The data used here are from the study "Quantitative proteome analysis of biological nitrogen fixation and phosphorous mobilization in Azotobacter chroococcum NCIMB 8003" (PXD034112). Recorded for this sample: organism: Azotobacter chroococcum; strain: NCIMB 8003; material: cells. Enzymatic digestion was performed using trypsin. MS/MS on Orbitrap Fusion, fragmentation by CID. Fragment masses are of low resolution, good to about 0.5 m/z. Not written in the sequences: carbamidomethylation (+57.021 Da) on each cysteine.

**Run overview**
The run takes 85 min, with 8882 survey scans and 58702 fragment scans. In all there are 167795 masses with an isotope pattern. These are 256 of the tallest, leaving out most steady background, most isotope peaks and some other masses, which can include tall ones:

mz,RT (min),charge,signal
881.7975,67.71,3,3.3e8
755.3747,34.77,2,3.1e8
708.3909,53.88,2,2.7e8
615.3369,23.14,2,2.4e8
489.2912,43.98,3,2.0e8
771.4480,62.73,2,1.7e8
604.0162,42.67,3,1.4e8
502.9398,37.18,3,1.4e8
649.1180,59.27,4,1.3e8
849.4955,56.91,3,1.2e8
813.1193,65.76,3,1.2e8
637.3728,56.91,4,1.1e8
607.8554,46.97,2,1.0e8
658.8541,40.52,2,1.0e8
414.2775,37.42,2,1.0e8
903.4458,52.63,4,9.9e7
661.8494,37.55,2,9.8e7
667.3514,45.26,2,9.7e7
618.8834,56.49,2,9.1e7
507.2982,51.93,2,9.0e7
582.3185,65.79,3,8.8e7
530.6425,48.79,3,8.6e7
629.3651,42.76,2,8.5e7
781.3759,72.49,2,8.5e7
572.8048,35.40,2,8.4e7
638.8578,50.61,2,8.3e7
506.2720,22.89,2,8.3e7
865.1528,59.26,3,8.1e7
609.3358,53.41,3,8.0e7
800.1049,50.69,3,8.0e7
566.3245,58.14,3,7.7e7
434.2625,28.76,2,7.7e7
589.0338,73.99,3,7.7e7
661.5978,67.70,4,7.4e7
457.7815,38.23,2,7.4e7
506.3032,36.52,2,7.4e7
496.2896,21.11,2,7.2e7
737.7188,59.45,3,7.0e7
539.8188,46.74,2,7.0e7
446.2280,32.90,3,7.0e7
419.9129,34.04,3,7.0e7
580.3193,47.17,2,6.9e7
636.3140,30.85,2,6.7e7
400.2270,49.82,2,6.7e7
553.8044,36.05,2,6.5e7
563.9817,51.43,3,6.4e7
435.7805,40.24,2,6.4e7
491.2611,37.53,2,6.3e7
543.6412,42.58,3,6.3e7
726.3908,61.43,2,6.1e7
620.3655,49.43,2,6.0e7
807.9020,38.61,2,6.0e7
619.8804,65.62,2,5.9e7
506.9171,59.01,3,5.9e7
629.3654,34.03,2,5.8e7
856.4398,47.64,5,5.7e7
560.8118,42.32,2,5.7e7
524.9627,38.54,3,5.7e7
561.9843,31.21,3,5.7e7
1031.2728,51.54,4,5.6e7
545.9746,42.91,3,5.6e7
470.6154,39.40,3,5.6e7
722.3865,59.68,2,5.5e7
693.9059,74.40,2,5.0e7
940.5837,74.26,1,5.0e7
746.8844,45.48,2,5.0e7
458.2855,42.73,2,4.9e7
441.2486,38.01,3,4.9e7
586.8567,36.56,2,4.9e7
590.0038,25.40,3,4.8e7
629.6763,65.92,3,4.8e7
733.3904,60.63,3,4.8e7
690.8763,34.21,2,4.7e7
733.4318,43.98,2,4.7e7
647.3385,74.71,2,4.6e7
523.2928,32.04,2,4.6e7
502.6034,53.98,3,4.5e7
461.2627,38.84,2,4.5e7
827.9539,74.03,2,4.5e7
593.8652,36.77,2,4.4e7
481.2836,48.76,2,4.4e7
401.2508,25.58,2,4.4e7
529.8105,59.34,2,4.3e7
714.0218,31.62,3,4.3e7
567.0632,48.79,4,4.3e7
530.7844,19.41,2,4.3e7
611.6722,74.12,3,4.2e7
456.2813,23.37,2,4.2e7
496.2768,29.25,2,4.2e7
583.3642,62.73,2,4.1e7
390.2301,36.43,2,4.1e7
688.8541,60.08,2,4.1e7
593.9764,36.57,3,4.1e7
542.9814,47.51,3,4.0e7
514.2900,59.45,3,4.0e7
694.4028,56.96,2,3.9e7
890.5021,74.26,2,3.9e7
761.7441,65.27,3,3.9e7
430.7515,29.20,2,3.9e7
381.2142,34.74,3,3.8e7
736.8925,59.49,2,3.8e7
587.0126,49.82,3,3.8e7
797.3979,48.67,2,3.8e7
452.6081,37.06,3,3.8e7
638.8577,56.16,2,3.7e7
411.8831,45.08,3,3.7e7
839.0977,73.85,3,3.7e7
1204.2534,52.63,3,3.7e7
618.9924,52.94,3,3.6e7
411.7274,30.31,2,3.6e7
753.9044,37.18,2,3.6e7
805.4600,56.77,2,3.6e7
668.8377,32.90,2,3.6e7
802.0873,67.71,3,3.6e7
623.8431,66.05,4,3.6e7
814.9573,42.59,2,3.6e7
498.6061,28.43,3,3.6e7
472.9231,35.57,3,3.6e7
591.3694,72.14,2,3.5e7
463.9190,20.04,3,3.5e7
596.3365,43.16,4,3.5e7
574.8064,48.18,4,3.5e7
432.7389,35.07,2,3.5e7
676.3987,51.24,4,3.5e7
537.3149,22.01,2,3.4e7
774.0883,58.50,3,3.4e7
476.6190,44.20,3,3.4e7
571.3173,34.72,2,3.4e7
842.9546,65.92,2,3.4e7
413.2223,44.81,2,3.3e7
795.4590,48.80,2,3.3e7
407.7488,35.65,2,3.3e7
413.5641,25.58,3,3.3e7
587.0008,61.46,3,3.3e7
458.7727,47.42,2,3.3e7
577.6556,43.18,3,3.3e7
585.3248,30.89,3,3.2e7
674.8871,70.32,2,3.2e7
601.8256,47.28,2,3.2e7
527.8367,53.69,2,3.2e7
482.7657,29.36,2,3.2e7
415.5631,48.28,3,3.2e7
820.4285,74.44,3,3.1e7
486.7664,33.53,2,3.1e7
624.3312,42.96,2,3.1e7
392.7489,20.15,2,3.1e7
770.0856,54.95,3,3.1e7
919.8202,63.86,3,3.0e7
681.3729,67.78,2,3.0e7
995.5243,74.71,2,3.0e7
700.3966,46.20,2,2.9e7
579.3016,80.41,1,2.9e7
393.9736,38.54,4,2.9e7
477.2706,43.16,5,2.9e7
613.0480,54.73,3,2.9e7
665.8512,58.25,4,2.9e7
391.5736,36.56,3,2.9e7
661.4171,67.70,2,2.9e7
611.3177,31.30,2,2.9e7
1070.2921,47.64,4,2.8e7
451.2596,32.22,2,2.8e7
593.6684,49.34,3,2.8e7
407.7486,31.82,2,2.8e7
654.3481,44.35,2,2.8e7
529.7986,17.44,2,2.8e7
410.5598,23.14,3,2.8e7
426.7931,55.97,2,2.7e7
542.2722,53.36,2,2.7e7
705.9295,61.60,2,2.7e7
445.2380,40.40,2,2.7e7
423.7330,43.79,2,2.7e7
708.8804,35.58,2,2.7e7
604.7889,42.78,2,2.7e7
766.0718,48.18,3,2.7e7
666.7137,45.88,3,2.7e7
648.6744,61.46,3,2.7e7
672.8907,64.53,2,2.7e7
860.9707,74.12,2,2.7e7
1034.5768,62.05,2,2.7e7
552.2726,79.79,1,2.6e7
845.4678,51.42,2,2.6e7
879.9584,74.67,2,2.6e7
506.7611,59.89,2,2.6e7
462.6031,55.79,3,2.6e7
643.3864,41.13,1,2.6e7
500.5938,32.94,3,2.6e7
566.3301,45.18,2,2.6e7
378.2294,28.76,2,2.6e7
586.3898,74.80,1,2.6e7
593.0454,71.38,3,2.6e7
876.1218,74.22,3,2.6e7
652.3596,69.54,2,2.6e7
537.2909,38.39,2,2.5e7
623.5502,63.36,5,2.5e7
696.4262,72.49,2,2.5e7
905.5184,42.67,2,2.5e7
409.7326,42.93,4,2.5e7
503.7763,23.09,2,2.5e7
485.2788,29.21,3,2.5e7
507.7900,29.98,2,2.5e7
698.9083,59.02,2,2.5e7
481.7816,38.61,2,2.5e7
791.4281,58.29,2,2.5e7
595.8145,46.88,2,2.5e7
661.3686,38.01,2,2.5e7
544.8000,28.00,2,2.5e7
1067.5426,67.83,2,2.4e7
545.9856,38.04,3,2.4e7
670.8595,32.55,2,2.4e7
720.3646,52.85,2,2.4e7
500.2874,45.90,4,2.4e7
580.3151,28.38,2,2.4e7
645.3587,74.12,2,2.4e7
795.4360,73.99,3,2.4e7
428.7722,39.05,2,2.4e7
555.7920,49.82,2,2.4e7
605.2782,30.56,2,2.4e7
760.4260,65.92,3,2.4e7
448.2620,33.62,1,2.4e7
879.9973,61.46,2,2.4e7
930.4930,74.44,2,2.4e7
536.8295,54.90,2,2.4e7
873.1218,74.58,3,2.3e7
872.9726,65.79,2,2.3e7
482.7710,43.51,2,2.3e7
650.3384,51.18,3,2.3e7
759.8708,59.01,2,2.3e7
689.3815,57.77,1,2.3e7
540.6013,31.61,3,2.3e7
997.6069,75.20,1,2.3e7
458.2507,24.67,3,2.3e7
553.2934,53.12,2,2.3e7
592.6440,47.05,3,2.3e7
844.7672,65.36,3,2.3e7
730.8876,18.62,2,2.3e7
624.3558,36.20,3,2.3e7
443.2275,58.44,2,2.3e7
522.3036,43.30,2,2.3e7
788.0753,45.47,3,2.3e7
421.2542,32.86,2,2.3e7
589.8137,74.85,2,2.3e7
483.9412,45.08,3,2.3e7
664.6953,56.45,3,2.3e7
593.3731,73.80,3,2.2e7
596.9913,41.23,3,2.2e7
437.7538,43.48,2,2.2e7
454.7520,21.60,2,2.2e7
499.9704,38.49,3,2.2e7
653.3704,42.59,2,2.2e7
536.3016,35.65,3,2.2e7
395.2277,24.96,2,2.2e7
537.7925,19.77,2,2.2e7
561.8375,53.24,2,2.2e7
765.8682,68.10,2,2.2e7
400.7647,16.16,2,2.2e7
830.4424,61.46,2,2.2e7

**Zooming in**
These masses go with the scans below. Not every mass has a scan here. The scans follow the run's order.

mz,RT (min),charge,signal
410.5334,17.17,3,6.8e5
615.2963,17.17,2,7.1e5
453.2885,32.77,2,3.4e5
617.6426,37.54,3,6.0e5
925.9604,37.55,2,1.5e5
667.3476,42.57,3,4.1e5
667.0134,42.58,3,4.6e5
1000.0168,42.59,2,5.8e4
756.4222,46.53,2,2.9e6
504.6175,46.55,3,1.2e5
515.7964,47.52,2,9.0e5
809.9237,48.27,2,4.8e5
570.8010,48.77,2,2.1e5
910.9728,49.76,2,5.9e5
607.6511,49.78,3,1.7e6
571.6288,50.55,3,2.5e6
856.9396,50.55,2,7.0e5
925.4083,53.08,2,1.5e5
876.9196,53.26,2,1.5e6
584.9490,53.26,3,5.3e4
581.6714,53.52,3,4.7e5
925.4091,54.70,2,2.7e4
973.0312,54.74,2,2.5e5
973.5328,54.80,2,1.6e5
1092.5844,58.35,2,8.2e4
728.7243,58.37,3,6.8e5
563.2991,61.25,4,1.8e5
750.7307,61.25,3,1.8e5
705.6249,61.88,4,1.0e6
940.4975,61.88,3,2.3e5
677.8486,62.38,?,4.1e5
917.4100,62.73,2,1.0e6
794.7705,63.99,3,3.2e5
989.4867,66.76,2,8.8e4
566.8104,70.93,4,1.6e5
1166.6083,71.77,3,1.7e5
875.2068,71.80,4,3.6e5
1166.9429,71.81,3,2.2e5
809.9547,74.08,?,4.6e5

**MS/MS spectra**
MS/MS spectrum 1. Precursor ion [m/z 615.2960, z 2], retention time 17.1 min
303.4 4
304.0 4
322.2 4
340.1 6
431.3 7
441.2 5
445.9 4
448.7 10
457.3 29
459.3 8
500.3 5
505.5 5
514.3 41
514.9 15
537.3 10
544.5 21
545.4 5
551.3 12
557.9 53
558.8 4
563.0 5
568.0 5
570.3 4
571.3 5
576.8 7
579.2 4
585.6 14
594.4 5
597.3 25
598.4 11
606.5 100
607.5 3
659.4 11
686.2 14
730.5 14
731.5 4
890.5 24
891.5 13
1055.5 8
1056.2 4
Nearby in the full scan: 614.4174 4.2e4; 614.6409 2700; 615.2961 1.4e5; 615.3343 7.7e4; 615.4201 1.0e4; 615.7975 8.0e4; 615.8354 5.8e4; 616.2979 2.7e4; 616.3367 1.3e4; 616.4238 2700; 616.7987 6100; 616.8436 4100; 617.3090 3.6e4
Candidate sequences:
1. DSHCADLQKR - very strong
Fragment ions: 303.4 y2; 322.2 b3-H2O; 340.1 b3; 431.3 y3; 445.9 y7²⁺; 500.3 b4; 514.3 y8²⁺; 544.5 y4; 545.4 y4 isotope; 557.9 y9²⁺; 571.3 b5; 606.5 precursor-H2O²⁺; 659.4 y5; 686.2 b6; 730.5 y6; 731.5 y6 isotope; 890.5 y7; 891.5 y7 isotope; 1055.5 b9

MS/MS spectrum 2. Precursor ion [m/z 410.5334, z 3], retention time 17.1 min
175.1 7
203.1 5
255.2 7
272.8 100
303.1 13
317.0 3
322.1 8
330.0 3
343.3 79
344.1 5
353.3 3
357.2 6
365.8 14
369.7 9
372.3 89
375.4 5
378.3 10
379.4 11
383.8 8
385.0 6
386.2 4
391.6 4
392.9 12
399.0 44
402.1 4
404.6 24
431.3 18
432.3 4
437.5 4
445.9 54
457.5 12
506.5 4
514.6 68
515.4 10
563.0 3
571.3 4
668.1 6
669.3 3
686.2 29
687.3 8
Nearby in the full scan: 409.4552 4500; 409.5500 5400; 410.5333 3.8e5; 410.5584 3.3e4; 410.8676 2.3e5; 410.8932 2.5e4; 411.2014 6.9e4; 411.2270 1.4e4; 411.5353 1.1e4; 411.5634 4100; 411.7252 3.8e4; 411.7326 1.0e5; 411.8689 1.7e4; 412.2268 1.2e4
The same neutral mass as scan 1, at another charge and at about the same time. Shared peaks include scan 1's b5, b6, y2, y3, y7²⁺ and y8²⁺.
Candidate sequences:
1. DSHCADLQKR - very strong
Fragment ions: 203.1 b2; 272.8 y4²⁺; 303.1 y2; 322.1 b3-H2O; 343.3 y8³⁺ or b6²⁺; 365.8 y6²⁺; 372.3 y9³⁺; 404.6 precursor-H2O³⁺; 431.3 y3; 432.3 y3 isotope; 445.9 y7²⁺; 514.6 y8²⁺; 571.3 b5; 686.2 b6; 687.3 b6 isotope

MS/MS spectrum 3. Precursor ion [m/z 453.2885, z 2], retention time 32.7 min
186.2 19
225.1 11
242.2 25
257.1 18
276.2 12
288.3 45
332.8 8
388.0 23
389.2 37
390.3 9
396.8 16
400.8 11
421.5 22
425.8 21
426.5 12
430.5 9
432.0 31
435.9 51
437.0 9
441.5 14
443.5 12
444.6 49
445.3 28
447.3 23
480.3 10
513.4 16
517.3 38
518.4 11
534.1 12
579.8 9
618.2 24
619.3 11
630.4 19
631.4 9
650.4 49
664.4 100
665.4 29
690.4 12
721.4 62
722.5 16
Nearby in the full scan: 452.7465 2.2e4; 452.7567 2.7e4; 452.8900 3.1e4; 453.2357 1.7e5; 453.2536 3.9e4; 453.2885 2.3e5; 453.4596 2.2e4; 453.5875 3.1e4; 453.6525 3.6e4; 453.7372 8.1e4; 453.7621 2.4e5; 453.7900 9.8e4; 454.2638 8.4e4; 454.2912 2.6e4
Candidate sequences:
1. LQFKTLR - moderate
2. LQFKTIR - very weak
Leucine and isoleucine cannot be told apart here.
Fragment ions (top candidate): 225.1 b2-NH3; 242.2 b2; 288.3 y2; 332.8 y5²⁺; 389.2 y3 or b3; 396.8 y6²⁺; 444.6 precursor-H2O²⁺; 517.3 y4; 518.4 y4 isotope; 618.2 b5; 619.3 b5 isotope; 664.4 y5; 665.4 y5 isotope

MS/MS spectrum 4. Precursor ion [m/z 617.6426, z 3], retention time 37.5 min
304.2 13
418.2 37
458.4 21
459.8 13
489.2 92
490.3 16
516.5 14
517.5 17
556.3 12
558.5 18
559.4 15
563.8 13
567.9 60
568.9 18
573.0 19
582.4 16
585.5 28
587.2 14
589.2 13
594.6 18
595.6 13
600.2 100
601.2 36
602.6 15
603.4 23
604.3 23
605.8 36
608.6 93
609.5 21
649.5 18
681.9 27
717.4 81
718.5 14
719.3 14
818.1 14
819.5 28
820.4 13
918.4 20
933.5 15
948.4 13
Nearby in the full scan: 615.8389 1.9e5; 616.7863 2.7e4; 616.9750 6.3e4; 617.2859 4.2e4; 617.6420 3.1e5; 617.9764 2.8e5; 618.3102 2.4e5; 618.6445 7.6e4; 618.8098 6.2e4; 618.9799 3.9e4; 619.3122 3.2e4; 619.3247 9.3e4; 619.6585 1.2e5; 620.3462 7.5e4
Candidate sequences:
1. AYKLQDAGADTVEANER - very strong
Fragment ions: 304.2 y2; 418.2 y3; 458.4 y8-H2O²⁺ or b4-H2O; 459.8 b9²⁺; 489.2 y4; 490.3 y4 isotope; 517.5 b10²⁺; 567.9 b11²⁺; 604.3 b5; 681.9 b13²⁺; 717.4 y6; 718.5 y6 isotope; 918.4 b9; 933.5 y8

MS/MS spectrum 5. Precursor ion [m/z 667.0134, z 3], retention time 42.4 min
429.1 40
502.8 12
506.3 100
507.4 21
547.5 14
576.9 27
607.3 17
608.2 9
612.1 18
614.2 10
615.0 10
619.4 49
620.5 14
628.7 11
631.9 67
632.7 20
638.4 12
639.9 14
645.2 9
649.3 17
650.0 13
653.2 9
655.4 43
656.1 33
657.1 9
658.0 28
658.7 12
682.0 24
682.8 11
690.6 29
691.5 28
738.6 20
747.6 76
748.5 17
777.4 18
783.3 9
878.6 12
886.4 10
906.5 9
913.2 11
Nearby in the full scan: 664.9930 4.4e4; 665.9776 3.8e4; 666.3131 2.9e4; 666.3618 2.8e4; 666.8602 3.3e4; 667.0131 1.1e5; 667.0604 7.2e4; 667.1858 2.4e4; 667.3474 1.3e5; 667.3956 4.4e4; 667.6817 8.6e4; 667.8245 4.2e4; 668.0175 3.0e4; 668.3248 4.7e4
Candidate sequences:
1. QHVQQSAVSGAESALPYAR - strong
Fragment ions: 506.3 y4; 507.4 y4 isotope; 547.5 b11²⁺; 612.1 b12²⁺; 619.4 y5; 620.5 y5 isotope; 655.4 b13²⁺; 747.6 b15²⁺; 777.4 y7; 878.6 b8; 906.5 y8; 913.2 b18²⁺

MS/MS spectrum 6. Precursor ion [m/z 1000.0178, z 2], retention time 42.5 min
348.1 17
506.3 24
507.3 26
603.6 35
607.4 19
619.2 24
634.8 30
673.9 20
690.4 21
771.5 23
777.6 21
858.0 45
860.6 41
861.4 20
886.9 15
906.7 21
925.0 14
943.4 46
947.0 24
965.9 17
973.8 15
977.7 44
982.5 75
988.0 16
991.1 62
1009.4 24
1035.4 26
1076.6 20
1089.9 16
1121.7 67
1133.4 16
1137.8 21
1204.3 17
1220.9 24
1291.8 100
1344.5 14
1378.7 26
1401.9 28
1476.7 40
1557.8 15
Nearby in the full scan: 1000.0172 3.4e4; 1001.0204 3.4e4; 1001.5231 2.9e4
The same neutral mass as scan 5, at another charge and at about the same time. Recurring here: scan 5's y4, y5, y7 and y8.
Candidate sequences:
1. QHVQQSAVSGAESALPYAR - very strong
Fragment ions: 348.1 b3-NH3; 506.3 y4; 619.2 y5; 690.4 y6 or b6-H2O; 777.6 y7; 860.6 b8-H2O; 906.7 y8; 977.7 y9; 991.1 precursor-H2O²⁺; 1076.6 b11-NH3; 1121.7 y11; 1220.9 y12; 1291.8 y13; 1378.7 y14

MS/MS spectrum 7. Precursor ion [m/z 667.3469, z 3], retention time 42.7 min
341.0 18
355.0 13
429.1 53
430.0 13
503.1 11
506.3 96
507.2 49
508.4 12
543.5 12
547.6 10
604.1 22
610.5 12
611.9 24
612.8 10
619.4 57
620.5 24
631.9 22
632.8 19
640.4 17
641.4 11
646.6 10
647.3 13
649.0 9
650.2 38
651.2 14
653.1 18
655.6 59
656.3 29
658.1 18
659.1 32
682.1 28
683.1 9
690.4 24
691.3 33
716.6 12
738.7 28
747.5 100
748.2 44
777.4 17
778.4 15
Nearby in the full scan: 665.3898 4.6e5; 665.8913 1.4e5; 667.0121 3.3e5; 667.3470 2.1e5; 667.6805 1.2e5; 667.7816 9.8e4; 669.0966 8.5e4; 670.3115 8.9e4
Candidate sequences:
1. QHVQQSAVSGAESALPYAR picked at isotope +1 - strong
Fragment ions: 355.0 b6²⁺; 506.3 y4; 547.6 b11²⁺; 611.9 b12²⁺; 619.4 y5; 620.5 y5 isotope; 646.6 y13²⁺ or b13-H2O²⁺; 655.6 b13²⁺; 690.4 y6; 747.5 b15²⁺; 777.4 y7

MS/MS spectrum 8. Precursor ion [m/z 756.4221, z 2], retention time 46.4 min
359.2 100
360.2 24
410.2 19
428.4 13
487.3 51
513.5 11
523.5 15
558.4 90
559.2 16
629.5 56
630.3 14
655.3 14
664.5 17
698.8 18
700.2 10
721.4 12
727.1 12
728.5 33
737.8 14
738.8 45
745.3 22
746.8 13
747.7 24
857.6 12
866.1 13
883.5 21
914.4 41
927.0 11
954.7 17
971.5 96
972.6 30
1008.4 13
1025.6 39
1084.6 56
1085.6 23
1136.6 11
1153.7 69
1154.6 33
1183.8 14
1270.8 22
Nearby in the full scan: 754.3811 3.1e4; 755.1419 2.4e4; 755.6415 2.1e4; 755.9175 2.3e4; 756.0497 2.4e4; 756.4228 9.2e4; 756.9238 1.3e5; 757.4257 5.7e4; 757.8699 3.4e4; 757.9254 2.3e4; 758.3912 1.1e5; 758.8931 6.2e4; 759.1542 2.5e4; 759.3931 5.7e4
Candidate sequences:
1. LQSVLGGEVAAQPSR - very strong
Fragment ions: 359.2 y3; 360.2 y3 isotope; 410.2 b4-H2O; 428.4 b4; 487.3 y4; 513.5 a5; 523.5 b5-H2O; 558.4 y5; 559.2 y5 isotope; 629.5 y6; 630.3 y6 isotope; 655.3 b7; 700.2 y14²⁺; 728.5 y7; 747.7 precursor-H2O²⁺; 857.6 y8; 883.5 b9; 914.4 y9; 971.5 y10; 972.6 y10 isotope; 1025.6 b11; 1084.6 y11; 1085.6 y11 isotope; 1136.6 b12-NH3; 1153.7 b12; 1154.6 b12 isotope; 1183.8 y12; 1270.8 y13

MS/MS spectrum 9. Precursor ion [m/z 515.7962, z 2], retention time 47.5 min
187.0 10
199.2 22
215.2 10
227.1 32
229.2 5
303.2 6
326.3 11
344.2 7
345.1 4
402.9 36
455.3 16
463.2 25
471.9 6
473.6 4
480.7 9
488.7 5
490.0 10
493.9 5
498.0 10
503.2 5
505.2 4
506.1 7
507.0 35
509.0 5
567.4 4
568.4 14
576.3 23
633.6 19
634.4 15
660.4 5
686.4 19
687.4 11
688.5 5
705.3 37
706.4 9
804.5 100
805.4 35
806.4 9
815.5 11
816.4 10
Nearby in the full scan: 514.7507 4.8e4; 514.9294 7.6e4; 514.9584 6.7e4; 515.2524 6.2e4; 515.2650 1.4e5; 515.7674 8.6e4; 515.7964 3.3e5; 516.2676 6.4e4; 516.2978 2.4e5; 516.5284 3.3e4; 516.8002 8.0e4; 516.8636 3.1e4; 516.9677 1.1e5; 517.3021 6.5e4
Candidate sequences:
1. LIVELCQR - very strong
Fragment ions: 199.2 a2; 227.1 b2; 303.2 y2; 326.3 b3; 344.2 y5-H2O²⁺; 402.9 y6²⁺; 455.3 b4; 463.2 y3; 507.0 precursor-H2O²⁺; 568.4 b5; 576.3 y4; 705.3 y5; 706.4 y5 isotope; 804.5 y6; 805.4 y6 isotope

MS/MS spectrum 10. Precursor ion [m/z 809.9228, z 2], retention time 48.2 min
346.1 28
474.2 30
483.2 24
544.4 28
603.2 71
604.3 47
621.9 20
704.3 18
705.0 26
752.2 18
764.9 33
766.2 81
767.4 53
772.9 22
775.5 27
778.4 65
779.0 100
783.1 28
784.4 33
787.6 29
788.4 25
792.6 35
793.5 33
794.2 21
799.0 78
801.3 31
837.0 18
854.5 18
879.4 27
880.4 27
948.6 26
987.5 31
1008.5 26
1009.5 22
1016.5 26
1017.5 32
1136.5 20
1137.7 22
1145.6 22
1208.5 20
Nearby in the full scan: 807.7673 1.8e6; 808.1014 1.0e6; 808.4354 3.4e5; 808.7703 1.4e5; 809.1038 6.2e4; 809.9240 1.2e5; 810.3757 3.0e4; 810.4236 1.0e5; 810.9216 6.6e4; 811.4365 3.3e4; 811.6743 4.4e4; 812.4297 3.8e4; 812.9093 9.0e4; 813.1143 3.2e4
Candidate sequences:
1. VLQAAQELYEQNGR - very strong
Fragment ions: 346.1 y3; 474.2 y4; 483.2 b5; 603.2 y5; 704.3 y12²⁺; 766.2 y6; 879.4 y7; 1008.5 y8; 1016.5 b9; 1136.5 y9; 1145.6 b10

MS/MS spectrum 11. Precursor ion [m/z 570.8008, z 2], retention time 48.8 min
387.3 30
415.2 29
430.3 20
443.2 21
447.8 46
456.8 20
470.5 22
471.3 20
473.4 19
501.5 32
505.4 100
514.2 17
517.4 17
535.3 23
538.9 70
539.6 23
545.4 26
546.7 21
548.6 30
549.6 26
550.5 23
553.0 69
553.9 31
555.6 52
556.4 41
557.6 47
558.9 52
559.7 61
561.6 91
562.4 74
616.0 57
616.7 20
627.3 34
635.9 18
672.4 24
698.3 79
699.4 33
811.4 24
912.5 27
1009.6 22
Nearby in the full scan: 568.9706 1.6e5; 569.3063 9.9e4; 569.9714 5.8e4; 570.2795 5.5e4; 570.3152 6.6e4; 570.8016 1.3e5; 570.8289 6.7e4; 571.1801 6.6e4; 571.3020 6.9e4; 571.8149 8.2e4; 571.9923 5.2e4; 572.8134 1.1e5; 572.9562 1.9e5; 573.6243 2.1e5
Candidate sequences:
1. MPTLAAM[Oxidation]VYK - moderate
2. MPTIAAM[Oxidation]VYK - very weak
Leucine and isoleucine cannot be told apart here.
Fragment ions (top candidate): 415.2 a4; 443.2 b4; 456.8 y8²⁺; 505.4 y9²⁺; 514.2 b5; 561.6 precursor-H2O²⁺; 627.3 y5; 698.3 y6; 699.4 y6 isotope; 811.4 y7; 912.5 y8; 1009.6 y9

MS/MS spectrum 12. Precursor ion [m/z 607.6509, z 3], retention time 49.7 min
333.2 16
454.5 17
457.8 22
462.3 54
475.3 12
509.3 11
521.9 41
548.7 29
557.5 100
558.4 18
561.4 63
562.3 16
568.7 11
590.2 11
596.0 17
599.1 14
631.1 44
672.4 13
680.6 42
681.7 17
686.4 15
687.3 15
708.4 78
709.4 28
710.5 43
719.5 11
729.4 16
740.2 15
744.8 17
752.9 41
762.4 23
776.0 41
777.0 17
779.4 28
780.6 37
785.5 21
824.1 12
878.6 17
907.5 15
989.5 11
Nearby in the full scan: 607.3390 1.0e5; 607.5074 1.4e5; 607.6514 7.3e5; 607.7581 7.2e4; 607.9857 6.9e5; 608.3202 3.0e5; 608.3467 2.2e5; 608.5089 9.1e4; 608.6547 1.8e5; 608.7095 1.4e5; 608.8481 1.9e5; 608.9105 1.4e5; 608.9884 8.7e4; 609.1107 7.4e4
Candidate sequences:
1. NLKSDQVEQAFVEASR - very strong
Fragment ions: 333.2 y3; 454.5 y8²⁺; 457.8 b8²⁺; 462.3 y4; 521.9 b9²⁺; 557.5 b10²⁺; 561.4 y5; 562.3 y5 isotope; 568.7 y10²⁺; 631.1 b11²⁺; 680.6 b12²⁺; 686.4 b6; 708.4 y6; 709.4 y6 isotope; 744.8 b13²⁺; 762.4 y7-NH3; 779.4 y7; 780.6 b14²⁺; 785.5 b7; 824.1 b15²⁺; 907.5 y8

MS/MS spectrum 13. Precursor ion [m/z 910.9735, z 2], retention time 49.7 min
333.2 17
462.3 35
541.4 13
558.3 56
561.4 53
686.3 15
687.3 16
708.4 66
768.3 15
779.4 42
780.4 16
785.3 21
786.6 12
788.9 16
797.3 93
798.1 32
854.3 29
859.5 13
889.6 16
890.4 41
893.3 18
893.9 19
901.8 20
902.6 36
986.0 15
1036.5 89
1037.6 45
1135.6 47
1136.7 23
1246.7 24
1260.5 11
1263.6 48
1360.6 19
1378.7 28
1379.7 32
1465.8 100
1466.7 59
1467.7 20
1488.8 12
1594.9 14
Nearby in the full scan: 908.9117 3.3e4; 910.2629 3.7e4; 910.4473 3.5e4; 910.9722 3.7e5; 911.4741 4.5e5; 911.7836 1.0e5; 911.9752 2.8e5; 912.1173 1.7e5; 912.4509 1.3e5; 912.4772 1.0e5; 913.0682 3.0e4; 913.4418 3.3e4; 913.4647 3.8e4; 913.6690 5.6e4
The same neutral mass as scan 12, at another charge and at about the same time. Recurring here: scan 12's b6, b7, y3, y4, y5, y6 and y7.
Candidate sequences:
1. NLKSDQVEQAFVEASR - very strong
Fragment ions: 333.2 y3; 462.3 y4; 541.4 b5-NH3; 558.3 b5; 561.4 y5; 686.3 b6; 708.4 y6; 768.3 b7-NH3; 779.4 y7; 780.4 y7 isotope; 785.3 b7; 797.3 y14²⁺; 854.3 y15²⁺; 889.6 y8-H2O; 890.4 y8-NH3; 901.8 precursor-H2O²⁺; 1036.5 y9; 1037.6 y9 isotope; 1135.6 y10; 1136.7 y10 isotope; 1246.7 y11-NH3; 1260.5 b11; 1263.6 y11; 1360.6 y12-H2O; 1378.7 y12; 1465.8 y13; 1466.7 y13 isotope; 1488.8 b13

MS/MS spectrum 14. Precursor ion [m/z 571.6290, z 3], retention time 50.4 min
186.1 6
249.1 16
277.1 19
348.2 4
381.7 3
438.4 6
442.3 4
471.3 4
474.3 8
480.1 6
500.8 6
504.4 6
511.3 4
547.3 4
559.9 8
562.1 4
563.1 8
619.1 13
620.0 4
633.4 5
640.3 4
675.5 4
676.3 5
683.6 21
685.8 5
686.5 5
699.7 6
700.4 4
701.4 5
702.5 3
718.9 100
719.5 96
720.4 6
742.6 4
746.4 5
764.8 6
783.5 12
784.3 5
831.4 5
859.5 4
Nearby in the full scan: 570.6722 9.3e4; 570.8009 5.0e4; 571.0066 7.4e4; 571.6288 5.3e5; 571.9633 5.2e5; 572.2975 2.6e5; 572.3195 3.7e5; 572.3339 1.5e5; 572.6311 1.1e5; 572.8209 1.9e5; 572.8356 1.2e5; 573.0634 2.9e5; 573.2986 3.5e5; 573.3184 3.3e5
Candidate sequences:
1. FEAEVYVLSKEEGGR - very strong
Fragment ions: 249.1 a2; 277.1 b2; 348.2 b3; 381.7 y7²⁺; 438.4 y8²⁺; 547.3 y5; 619.1 y11²⁺; 683.6 y12²⁺; 718.9 y13²⁺; 783.5 y14²⁺

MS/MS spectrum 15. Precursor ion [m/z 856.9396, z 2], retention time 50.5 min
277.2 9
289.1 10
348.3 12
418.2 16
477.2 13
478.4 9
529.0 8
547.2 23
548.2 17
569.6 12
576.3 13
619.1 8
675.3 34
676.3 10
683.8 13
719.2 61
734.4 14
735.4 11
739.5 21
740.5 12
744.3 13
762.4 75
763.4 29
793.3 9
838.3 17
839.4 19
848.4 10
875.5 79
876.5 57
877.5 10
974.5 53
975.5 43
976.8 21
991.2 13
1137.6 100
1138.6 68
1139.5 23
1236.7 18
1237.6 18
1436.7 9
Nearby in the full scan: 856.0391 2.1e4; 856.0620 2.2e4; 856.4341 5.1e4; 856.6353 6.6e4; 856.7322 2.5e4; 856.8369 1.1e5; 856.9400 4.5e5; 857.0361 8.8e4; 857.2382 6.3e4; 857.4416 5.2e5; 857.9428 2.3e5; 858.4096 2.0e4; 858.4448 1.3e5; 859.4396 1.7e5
Same neutral mass as scan 14, at another charge and at about the same time. Shared peaks include scan 14's b2, b3, y5, y11²⁺, y12²⁺ and y13²⁺.
Candidate sequences:
1. FEAEVYVLSKEEGGR - very strong
Fragment ions: 277.2 b2; 289.1 y3; 348.3 b3; 418.2 y4; 477.2 b4; 547.2 y5; 569.6 y10²⁺; 576.3 b5; 619.1 y11²⁺; 675.3 y6; 676.3 y6 isotope; 683.8 y12²⁺; 719.2 y13²⁺; 739.5 b6; 740.5 b6 isotope; 762.4 y7; 763.4 y7 isotope; 838.3 b7; 875.5 y8; 876.5 y8 isotope; 974.5 y9; 1137.6 y10; 1138.6 y10 isotope; 1236.7 y11; 1436.7 y13

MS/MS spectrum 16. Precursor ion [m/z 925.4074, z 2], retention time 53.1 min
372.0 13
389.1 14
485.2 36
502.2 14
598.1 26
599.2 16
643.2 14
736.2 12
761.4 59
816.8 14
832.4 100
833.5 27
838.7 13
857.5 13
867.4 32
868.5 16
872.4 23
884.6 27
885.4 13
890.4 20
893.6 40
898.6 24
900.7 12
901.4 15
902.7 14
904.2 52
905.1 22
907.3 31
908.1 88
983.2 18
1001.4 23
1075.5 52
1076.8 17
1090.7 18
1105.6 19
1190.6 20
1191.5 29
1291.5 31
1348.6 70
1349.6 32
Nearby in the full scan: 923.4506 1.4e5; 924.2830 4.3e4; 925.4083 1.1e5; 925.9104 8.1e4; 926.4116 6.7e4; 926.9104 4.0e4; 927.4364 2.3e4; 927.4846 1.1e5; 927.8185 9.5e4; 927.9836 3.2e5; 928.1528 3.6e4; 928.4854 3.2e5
Candidate sequences:
1. CGGNLGTDGSVAYM[Oxidation]FER - very strong
Fragment ions: 372.0 b4-NH3; 389.1 b4; 485.2 b5-NH3; 502.2 b5; 643.2 b7-NH3; 761.4 y5; 832.4 y6; 833.5 y6 isotope; 901.4 b10-H2O; 1075.5 y9; 1190.6 y10; 1291.5 y11; 1348.6 y12; 1349.6 y12 isotope

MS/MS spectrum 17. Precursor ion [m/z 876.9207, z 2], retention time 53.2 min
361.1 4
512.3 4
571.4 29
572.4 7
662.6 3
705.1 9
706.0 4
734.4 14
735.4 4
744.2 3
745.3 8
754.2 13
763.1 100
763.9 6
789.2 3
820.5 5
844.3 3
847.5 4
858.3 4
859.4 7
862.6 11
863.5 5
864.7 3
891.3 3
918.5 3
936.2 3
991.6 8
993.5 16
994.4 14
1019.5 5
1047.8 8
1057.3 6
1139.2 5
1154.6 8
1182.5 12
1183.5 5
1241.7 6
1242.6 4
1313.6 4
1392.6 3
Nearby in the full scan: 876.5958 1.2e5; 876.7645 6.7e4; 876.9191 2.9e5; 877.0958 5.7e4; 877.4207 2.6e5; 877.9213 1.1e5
Candidate sequences:
1. IDPDASYEQYPIGER - very strong
Fragment ions: 361.1 y3; 512.3 b5; 571.4 y5; 572.4 y5 isotope; 734.4 y6; 735.4 y6 isotope; 763.1 y13²⁺; 820.5 y14²⁺; 862.6 y7; 891.3 b8; 991.6 y8; 1019.5 b9; 1154.6 y9; 1182.5 b10; 1183.5 b10 isotope; 1241.7 y10; 1242.6 y10 isotope; 1392.6 b12

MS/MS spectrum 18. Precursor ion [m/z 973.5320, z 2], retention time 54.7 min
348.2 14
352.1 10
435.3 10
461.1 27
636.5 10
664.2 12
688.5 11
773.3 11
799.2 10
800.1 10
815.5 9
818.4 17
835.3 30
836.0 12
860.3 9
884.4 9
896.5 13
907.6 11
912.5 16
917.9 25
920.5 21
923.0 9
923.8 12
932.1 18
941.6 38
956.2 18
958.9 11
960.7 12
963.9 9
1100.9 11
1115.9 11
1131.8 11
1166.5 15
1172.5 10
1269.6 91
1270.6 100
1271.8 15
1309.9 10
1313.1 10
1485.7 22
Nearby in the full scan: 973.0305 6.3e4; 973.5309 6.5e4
Candidate sequences:
1. FEALSKPELLENNAELK picked at isotope +1 - strong
Fragment ions: 348.2 b3; 461.1 b4; 688.5 y6; 773.3 b7; 799.2 y7-H2O or y14²⁺; 835.3 y15²⁺; 884.4 b8-H2O; 912.5 y8-H2O; 963.9 precursor-H2O²⁺; 1172.5 y10; 1269.6 y11; 1485.7 b13

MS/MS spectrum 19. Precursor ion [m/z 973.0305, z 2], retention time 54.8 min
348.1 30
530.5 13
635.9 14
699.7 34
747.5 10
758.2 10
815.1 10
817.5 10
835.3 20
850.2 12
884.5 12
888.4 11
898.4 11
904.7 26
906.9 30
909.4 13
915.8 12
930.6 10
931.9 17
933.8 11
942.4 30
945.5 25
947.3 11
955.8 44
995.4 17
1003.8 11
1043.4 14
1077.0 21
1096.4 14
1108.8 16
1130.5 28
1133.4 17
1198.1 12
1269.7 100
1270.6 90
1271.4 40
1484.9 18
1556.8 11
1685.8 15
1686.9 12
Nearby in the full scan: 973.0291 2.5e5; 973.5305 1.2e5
Candidate sequences:
1. FEALSKPELLENNAELK - very strong
Fragment ions: 348.1 b3; 699.7 y12²⁺; 817.5 y7; 884.5 b8-H2O; 930.6 y8; 1043.4 y9; 1269.7 y11; 1270.6 y11 isotope; 1484.9 y13; 1556.8 b14; 1685.8 b15; 1686.9 b15 isotope

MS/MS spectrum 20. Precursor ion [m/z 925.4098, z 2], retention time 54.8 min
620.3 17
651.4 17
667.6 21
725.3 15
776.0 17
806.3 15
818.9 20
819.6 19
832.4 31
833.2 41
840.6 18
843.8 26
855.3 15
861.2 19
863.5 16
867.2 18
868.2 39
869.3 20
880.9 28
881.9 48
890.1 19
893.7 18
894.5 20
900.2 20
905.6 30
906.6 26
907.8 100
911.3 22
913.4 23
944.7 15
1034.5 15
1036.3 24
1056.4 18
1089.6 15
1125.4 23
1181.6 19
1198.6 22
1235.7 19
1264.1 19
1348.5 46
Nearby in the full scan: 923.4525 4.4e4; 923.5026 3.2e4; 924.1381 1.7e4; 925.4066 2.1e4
Candidate sequences:
1. CGGNLGTDGSVAYM[Oxidation]FER - weak
Fragment ions: 832.4 y6 or b9; 913.4 y7-H2O; 1089.6 b12; 1348.5 y12

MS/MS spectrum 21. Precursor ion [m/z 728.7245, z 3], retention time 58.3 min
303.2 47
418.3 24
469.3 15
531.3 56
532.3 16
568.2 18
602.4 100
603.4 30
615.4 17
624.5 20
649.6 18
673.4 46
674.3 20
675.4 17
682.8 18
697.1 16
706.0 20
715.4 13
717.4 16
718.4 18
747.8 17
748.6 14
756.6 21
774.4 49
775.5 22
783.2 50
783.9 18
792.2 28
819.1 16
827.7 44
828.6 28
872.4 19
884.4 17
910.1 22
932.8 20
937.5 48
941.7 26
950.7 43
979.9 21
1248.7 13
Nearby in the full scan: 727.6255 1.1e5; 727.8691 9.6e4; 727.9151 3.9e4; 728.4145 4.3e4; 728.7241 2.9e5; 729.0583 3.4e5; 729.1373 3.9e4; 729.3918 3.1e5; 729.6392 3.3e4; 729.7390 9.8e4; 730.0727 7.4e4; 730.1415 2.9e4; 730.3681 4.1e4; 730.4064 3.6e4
Candidate sequences:
1. LLEQTHPDVTIYTAAIDQR - very strong
Fragment ions: 303.2 y2; 418.3 y3; 469.3 y8²⁺; 531.3 y4; 532.3 y4 isotope; 602.4 y5; 603.4 y5 isotope; 615.4 b11-H2O²⁺; 624.5 b11²⁺; 673.4 y6; 674.3 y6 isotope; 697.1 b12-H2O²⁺; 706.0 b12²⁺; 756.6 b13²⁺; 774.4 y7; 775.5 y7 isotope; 783.2 b14-H2O²⁺; 792.2 b14²⁺; 827.7 b15²⁺; 884.4 b16²⁺; 937.5 y8; 941.7 b17²⁺; 979.9 y17²⁺

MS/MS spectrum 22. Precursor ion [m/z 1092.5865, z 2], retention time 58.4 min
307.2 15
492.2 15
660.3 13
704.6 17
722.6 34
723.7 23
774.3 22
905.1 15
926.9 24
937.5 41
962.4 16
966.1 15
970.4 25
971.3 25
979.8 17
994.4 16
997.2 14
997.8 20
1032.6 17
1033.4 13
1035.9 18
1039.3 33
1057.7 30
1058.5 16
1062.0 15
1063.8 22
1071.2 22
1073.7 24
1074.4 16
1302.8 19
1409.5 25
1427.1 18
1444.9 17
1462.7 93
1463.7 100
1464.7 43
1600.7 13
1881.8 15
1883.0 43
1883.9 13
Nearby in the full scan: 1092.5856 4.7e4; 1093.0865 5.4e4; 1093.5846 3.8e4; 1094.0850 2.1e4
The same neutral mass as scan 21, in a different charge state and at about the same time. Recurring here: scan 21's y7, y8 and y17²⁺.
Candidate sequences:
1. LLEQTHPDVTIYTAAIDQR - strong
Fragment ions: 722.6 b6; 774.3 y7; 937.5 y8; 979.8 y17²⁺; 1032.6 y9-H2O; 1035.9 y18²⁺; 1462.7 y13; 1463.7 y13 isotope; 1881.8 b17

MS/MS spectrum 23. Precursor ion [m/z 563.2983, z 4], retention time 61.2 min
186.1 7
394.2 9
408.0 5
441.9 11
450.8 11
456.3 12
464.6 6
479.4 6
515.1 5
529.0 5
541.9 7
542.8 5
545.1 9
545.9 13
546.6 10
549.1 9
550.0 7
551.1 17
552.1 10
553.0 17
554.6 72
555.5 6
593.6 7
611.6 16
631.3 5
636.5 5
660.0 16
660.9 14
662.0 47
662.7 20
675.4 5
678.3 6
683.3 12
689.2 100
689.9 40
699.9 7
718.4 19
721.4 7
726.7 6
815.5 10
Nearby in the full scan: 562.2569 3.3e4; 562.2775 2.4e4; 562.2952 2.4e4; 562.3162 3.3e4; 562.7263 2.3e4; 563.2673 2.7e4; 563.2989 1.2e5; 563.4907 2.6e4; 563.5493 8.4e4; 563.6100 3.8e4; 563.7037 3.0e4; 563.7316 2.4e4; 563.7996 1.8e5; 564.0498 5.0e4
Candidate sequences:
1. GQSAEDKVITMAQGLADYKPK - very strong
Fragment ions: 186.1 b2; 441.9 y12³⁺; 464.6 b9²⁺; 479.4 y13³⁺; 545.9 y10²⁺; 611.6 y11²⁺; 636.5 y17³⁺; 660.0 y18³⁺; 662.0 y12²⁺; 689.2 y19³⁺; 699.9 b14-H2O²⁺; 718.4 y13²⁺; 721.4 y6; 815.5 b8

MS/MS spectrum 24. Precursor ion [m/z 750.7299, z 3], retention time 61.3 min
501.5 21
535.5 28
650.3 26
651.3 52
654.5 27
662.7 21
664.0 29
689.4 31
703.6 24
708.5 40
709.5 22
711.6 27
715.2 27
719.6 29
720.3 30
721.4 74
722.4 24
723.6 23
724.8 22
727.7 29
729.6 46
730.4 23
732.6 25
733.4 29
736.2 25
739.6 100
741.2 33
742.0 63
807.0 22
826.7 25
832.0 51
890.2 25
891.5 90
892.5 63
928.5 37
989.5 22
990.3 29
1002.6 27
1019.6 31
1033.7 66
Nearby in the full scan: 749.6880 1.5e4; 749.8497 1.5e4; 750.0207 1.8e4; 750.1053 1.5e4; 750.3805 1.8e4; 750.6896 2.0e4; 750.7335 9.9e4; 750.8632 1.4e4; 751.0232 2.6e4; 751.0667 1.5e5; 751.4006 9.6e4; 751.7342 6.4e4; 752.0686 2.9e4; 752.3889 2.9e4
Candidate sequences:
1. GQSAEDKVITMAQGLADYKPK - strong
Fragment ions: 535.5 y4; 650.3 y5; 689.4 y19³⁺; 721.4 y6; 722.4 y6 isotope; 832.0 y15²⁺; 891.5 y8; 892.5 y8 isotope; 928.5 b9; 989.5 y18²⁺; 1002.6 y9-NH3; 1019.6 y9

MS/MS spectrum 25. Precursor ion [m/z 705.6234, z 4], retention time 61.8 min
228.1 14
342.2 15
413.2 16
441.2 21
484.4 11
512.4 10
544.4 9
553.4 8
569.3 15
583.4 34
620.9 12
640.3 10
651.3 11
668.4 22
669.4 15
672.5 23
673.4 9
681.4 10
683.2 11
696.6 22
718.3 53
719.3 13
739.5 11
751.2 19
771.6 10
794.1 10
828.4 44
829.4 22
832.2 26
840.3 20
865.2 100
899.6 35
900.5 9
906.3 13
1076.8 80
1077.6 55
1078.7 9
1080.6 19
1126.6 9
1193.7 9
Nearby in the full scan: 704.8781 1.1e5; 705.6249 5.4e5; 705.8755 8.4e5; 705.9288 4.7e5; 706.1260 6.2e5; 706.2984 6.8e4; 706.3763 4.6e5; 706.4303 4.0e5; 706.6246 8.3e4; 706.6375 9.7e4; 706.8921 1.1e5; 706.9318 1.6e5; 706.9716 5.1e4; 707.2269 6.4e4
Candidate sequences:
1. VQVNQVPGGMMSNLANQLKEQGALHR - strong
Fragment ions: 228.1 b2; 413.2 a4; 441.2 b4; 553.4 y5; 569.3 b5; 640.3 a6; 651.3 b6-NH3; 668.4 b6; 681.4 y6; 683.2 y12²⁺; 718.3 y20³⁺; 739.5 y13²⁺; 751.2 y21³⁺; 794.1 y22³⁺; 840.3 y15²⁺; 865.2 y24³⁺; 1076.8 y20²⁺; 1126.6 y21²⁺

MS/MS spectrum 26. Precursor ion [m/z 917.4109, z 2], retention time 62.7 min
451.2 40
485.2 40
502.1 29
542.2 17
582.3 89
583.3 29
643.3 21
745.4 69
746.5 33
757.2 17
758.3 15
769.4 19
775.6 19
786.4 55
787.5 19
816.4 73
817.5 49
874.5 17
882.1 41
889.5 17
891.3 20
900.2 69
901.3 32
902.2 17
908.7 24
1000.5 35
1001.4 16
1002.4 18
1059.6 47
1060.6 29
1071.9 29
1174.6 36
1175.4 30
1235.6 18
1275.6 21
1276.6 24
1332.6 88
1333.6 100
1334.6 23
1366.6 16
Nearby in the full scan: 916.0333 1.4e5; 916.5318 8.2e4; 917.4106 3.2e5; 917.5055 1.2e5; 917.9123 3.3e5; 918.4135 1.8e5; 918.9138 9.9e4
Relative to scan 16, this peptide measures about 15.99 Da lighter. Recurring here: scan 16's b5. Moved by the same mass: that scan's y5 to 745.4, y6 to 816.4, y9 to 1059.6, y10 to 1174.6, y11 to 1275.6.
Candidate sequences:
1. CGGNLGTDGSVAYMFER - very strong
Fragment ions: 451.2 y3; 485.2 b5-NH3; 502.1 b5; 542.2 b6-NH3; 582.3 y4; 583.3 y4 isotope; 643.3 b7-NH3; 745.4 y5; 746.5 y5 isotope; 757.2 b8-H2O; 816.4 y6; 817.5 y6 isotope; 908.7 precursor-H2O²⁺; 1000.5 b11-H2O; 1002.4 y8; 1059.6 y9; 1060.6 y9 isotope; 1174.6 y10; 1175.4 y10 isotope; 1235.6 b13-NH3; 1275.6 y11; 1332.6 y12; 1366.6 b14-NH3

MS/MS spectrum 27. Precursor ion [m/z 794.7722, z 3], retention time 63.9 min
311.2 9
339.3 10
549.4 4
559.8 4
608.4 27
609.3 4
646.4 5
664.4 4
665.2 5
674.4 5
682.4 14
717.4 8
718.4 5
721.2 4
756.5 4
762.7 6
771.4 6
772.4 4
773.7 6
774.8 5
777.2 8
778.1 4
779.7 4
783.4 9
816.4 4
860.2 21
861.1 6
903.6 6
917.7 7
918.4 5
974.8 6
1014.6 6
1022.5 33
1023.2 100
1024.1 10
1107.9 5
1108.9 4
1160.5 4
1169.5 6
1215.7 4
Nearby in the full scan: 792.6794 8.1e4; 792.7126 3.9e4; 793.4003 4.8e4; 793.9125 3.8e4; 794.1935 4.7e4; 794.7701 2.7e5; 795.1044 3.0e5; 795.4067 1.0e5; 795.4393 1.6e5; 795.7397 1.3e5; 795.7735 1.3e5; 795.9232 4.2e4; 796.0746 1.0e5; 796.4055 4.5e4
Candidate sequences:
1. APGLPIDGPLQYDAASVASVGKQK - very strong
Fragment ions: 311.2 a4; 339.3 b4; 549.4 b6; 664.4 b7; 682.4 y20³⁺; 816.4 y8; 860.2 y17²⁺ or b18-H2O²⁺; 917.7 y18²⁺; 1022.5 y20²⁺; 1107.9 y22²⁺; 1160.5 y12

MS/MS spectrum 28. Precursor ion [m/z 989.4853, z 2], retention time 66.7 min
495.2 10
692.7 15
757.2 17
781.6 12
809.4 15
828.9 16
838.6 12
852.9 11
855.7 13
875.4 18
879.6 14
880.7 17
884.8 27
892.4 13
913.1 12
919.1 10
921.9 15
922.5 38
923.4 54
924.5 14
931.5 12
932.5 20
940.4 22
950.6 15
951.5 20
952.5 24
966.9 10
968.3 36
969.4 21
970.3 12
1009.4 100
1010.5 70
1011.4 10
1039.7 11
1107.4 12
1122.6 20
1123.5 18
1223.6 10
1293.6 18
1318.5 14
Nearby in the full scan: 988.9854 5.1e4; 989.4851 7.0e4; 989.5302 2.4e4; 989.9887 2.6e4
Candidate sequences:
1. IADAANEGLISPNEMFER picked at isotope +1 - weak
2. IADAANEGLISPN[Deamidated]EMFER - very weak
The extra dalton could be deamidation or an isotope peak.
Fragment ions (top candidate): 922.5 y7; 923.4 y17-H2O²⁺; 932.5 y17²⁺; 950.6 b10-H2O; 951.5 b10-NH3; 968.3 b10; 969.4 b10 isotope; 1009.4 y8; 1010.5 y8 isotope; 1122.6 y9; 1123.5 y9 isotope

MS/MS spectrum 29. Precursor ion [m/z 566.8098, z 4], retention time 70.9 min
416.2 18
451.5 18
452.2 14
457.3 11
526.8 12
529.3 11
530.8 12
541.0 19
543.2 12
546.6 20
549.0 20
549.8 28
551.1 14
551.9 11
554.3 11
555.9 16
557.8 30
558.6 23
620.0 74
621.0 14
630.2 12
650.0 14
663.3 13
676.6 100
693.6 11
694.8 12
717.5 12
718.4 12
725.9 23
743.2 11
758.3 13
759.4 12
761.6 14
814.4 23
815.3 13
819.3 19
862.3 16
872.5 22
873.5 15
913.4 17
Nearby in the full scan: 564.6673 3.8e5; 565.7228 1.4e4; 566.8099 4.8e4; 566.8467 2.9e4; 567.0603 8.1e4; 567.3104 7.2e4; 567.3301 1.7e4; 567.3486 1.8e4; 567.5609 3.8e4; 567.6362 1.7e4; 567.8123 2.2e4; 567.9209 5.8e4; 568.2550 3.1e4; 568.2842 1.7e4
Candidate sequences:
1. IADQISDAVLDAIIAEDKHAR - strong
Fragment ions: 620.0 y11²⁺; 663.3 b13²⁺; 676.6 y12²⁺; 725.9 y13²⁺; 743.2 b7; 761.6 y14²⁺; 814.4 b8; 815.3 b8 isotope; 819.3 y15²⁺; 862.3 y16²⁺; 913.4 b9

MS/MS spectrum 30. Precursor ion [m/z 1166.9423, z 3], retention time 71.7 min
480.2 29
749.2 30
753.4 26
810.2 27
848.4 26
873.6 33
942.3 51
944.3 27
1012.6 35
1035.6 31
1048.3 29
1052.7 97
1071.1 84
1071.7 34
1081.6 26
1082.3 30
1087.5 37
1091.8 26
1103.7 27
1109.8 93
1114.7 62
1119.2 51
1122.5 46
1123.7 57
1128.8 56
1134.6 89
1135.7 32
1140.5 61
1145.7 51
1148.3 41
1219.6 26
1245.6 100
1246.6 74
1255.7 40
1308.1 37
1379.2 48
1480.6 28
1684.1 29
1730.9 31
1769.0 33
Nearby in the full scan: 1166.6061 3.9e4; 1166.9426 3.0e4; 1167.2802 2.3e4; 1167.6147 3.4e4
Candidate sequences:
1. GGSTELAKEIAMHVAASNPQFLSPSQVSEEAIAK picked at isotope +1 - weak
2. GGSTELAKEIAMHVAASN[Deamidated]PQFLSPSQVSEEAIAK - very weak
The extra dalton could be deamidation or an isotope peak.
Fragment ions (top candidate): 753.4 y14²⁺; 873.6 b9; 1087.5 y21²⁺; 1128.8 y32³⁺; 1245.6 y12; 1246.6 y12 isotope; 1730.9 y16

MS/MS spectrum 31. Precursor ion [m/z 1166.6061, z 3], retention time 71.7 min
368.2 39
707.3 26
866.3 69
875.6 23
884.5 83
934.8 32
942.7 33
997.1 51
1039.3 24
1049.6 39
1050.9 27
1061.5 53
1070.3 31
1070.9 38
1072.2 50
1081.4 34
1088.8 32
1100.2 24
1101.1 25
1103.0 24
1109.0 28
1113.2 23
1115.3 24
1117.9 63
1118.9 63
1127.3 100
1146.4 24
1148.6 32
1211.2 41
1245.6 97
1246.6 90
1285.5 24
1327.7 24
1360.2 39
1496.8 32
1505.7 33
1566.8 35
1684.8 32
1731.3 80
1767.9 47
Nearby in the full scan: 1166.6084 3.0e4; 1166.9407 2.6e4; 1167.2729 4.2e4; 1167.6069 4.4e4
Candidate sequences:
1. GGSTELAKEIAMHVAASNPQFLSPSQVSEEAIAK - weak
Fragment ions: 875.6 b18-H2O²⁺; 884.5 b18²⁺; 997.1 b20²⁺; 1050.9 b31-H2O³⁺ or b31-NH3³⁺; 1061.5 y10; 1070.9 b21²⁺; 1117.9 b33³⁺ or b22-H2O²⁺; 1127.3 b22²⁺; 1146.4 y22-H2O²⁺; 1245.6 y12; 1246.6 y12 isotope; 1505.7 y14; 1566.8 b16; 1767.9 b18

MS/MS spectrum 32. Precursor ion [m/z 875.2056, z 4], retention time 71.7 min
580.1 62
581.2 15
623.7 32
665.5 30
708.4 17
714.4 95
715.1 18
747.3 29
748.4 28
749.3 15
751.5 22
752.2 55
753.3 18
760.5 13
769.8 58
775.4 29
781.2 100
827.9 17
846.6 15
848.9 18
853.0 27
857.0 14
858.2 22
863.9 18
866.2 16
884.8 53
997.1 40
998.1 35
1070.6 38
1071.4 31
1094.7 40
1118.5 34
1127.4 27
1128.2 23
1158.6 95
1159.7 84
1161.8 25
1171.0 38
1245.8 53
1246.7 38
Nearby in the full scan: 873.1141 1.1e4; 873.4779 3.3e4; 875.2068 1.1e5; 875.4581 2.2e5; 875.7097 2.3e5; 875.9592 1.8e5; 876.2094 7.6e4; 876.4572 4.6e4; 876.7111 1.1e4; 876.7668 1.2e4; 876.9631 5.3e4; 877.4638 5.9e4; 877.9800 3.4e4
Candidate sequences:
1. GGSTELAKEIAMHVAASNPQFLSPSQVSEEAIAK - strong
Fragment ions: 747.3 y7; 846.6 y8; 866.2 y16²⁺; 884.8 b18²⁺; 997.1 b20²⁺; 1070.6 b21²⁺; 1127.4 b22²⁺; 1158.6 y11; 1159.7 y11 isotope; 1161.8 b23-H2O²⁺; 1171.0 b23²⁺; 1245.8 y12; 1246.7 y12 isotope

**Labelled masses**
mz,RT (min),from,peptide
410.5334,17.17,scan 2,DSHCADLQKR
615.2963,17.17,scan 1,DSHCADLQKR
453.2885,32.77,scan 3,LQFKTLR (I or L uncertain)
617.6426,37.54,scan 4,AYKLQDAGADTVEANER
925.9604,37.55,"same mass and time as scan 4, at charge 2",AYKLQDAGADTVEANER
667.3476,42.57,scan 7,QHVQQSAVSGAESALPYAR picked at isotope +1
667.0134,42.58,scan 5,QHVQQSAVSGAESALPYAR
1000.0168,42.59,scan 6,QHVQQSAVSGAESALPYAR
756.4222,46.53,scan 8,LQSVLGGEVAAQPSR
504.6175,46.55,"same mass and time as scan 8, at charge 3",LQSVLGGEVAAQPSR
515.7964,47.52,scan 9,LIVELCQR
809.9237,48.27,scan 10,VLQAAQELYEQNGR
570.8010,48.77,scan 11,MPTLAAM[Oxidation]VYK (I or L uncertain)
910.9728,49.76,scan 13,NLKSDQVEQAFVEASR
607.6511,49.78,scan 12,NLKSDQVEQAFVEASR
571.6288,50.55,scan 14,FEAEVYVLSKEEGGR
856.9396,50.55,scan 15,FEAEVYVLSKEEGGR
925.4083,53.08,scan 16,CGGNLGTDGSVAYM[Oxidation]FER
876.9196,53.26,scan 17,IDPDASYEQYPIGER
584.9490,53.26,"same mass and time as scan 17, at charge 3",IDPDASYEQYPIGER
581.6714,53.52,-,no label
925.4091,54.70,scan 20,CGGNLGTDGSVAYM[Oxidation]FER (uncertain)
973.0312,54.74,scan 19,FEALSKPELLENNAELK
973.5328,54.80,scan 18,FEALSKPELLENNAELK picked at isotope +1
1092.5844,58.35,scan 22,LLEQTHPDVTIYTAAIDQR
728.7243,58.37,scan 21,LLEQTHPDVTIYTAAIDQR
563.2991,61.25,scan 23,GQSAEDKVITMAQGLADYKPK
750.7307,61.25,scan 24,GQSAEDKVITMAQGLADYKPK
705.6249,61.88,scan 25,VQVNQVPGGMMSNLANQLKEQGALHR
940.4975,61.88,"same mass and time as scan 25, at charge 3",VQVNQVPGGMMSNLANQLKEQGALHR
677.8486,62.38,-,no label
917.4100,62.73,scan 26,CGGNLGTDGSVAYMFER
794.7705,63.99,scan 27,APGLPIDGPLQYDAASVASVGKQK
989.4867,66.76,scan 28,IADAANEGLISPNEMFER picked at isotope +1 (only a guess)
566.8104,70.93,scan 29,IADQISDAVLDAIIAEDKHAR
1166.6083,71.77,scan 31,GGSTELAKEIAMHVAASNPQFLSPSQVSEEAIAK (uncertain)
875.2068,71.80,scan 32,GGSTELAKEIAMHVAASNPQFLSPSQVSEEAIAK
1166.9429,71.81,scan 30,GGSTELAKEIAMHVAASNPQFLSPSQVSEEAIAK picked at isotope +1 (only a guess)
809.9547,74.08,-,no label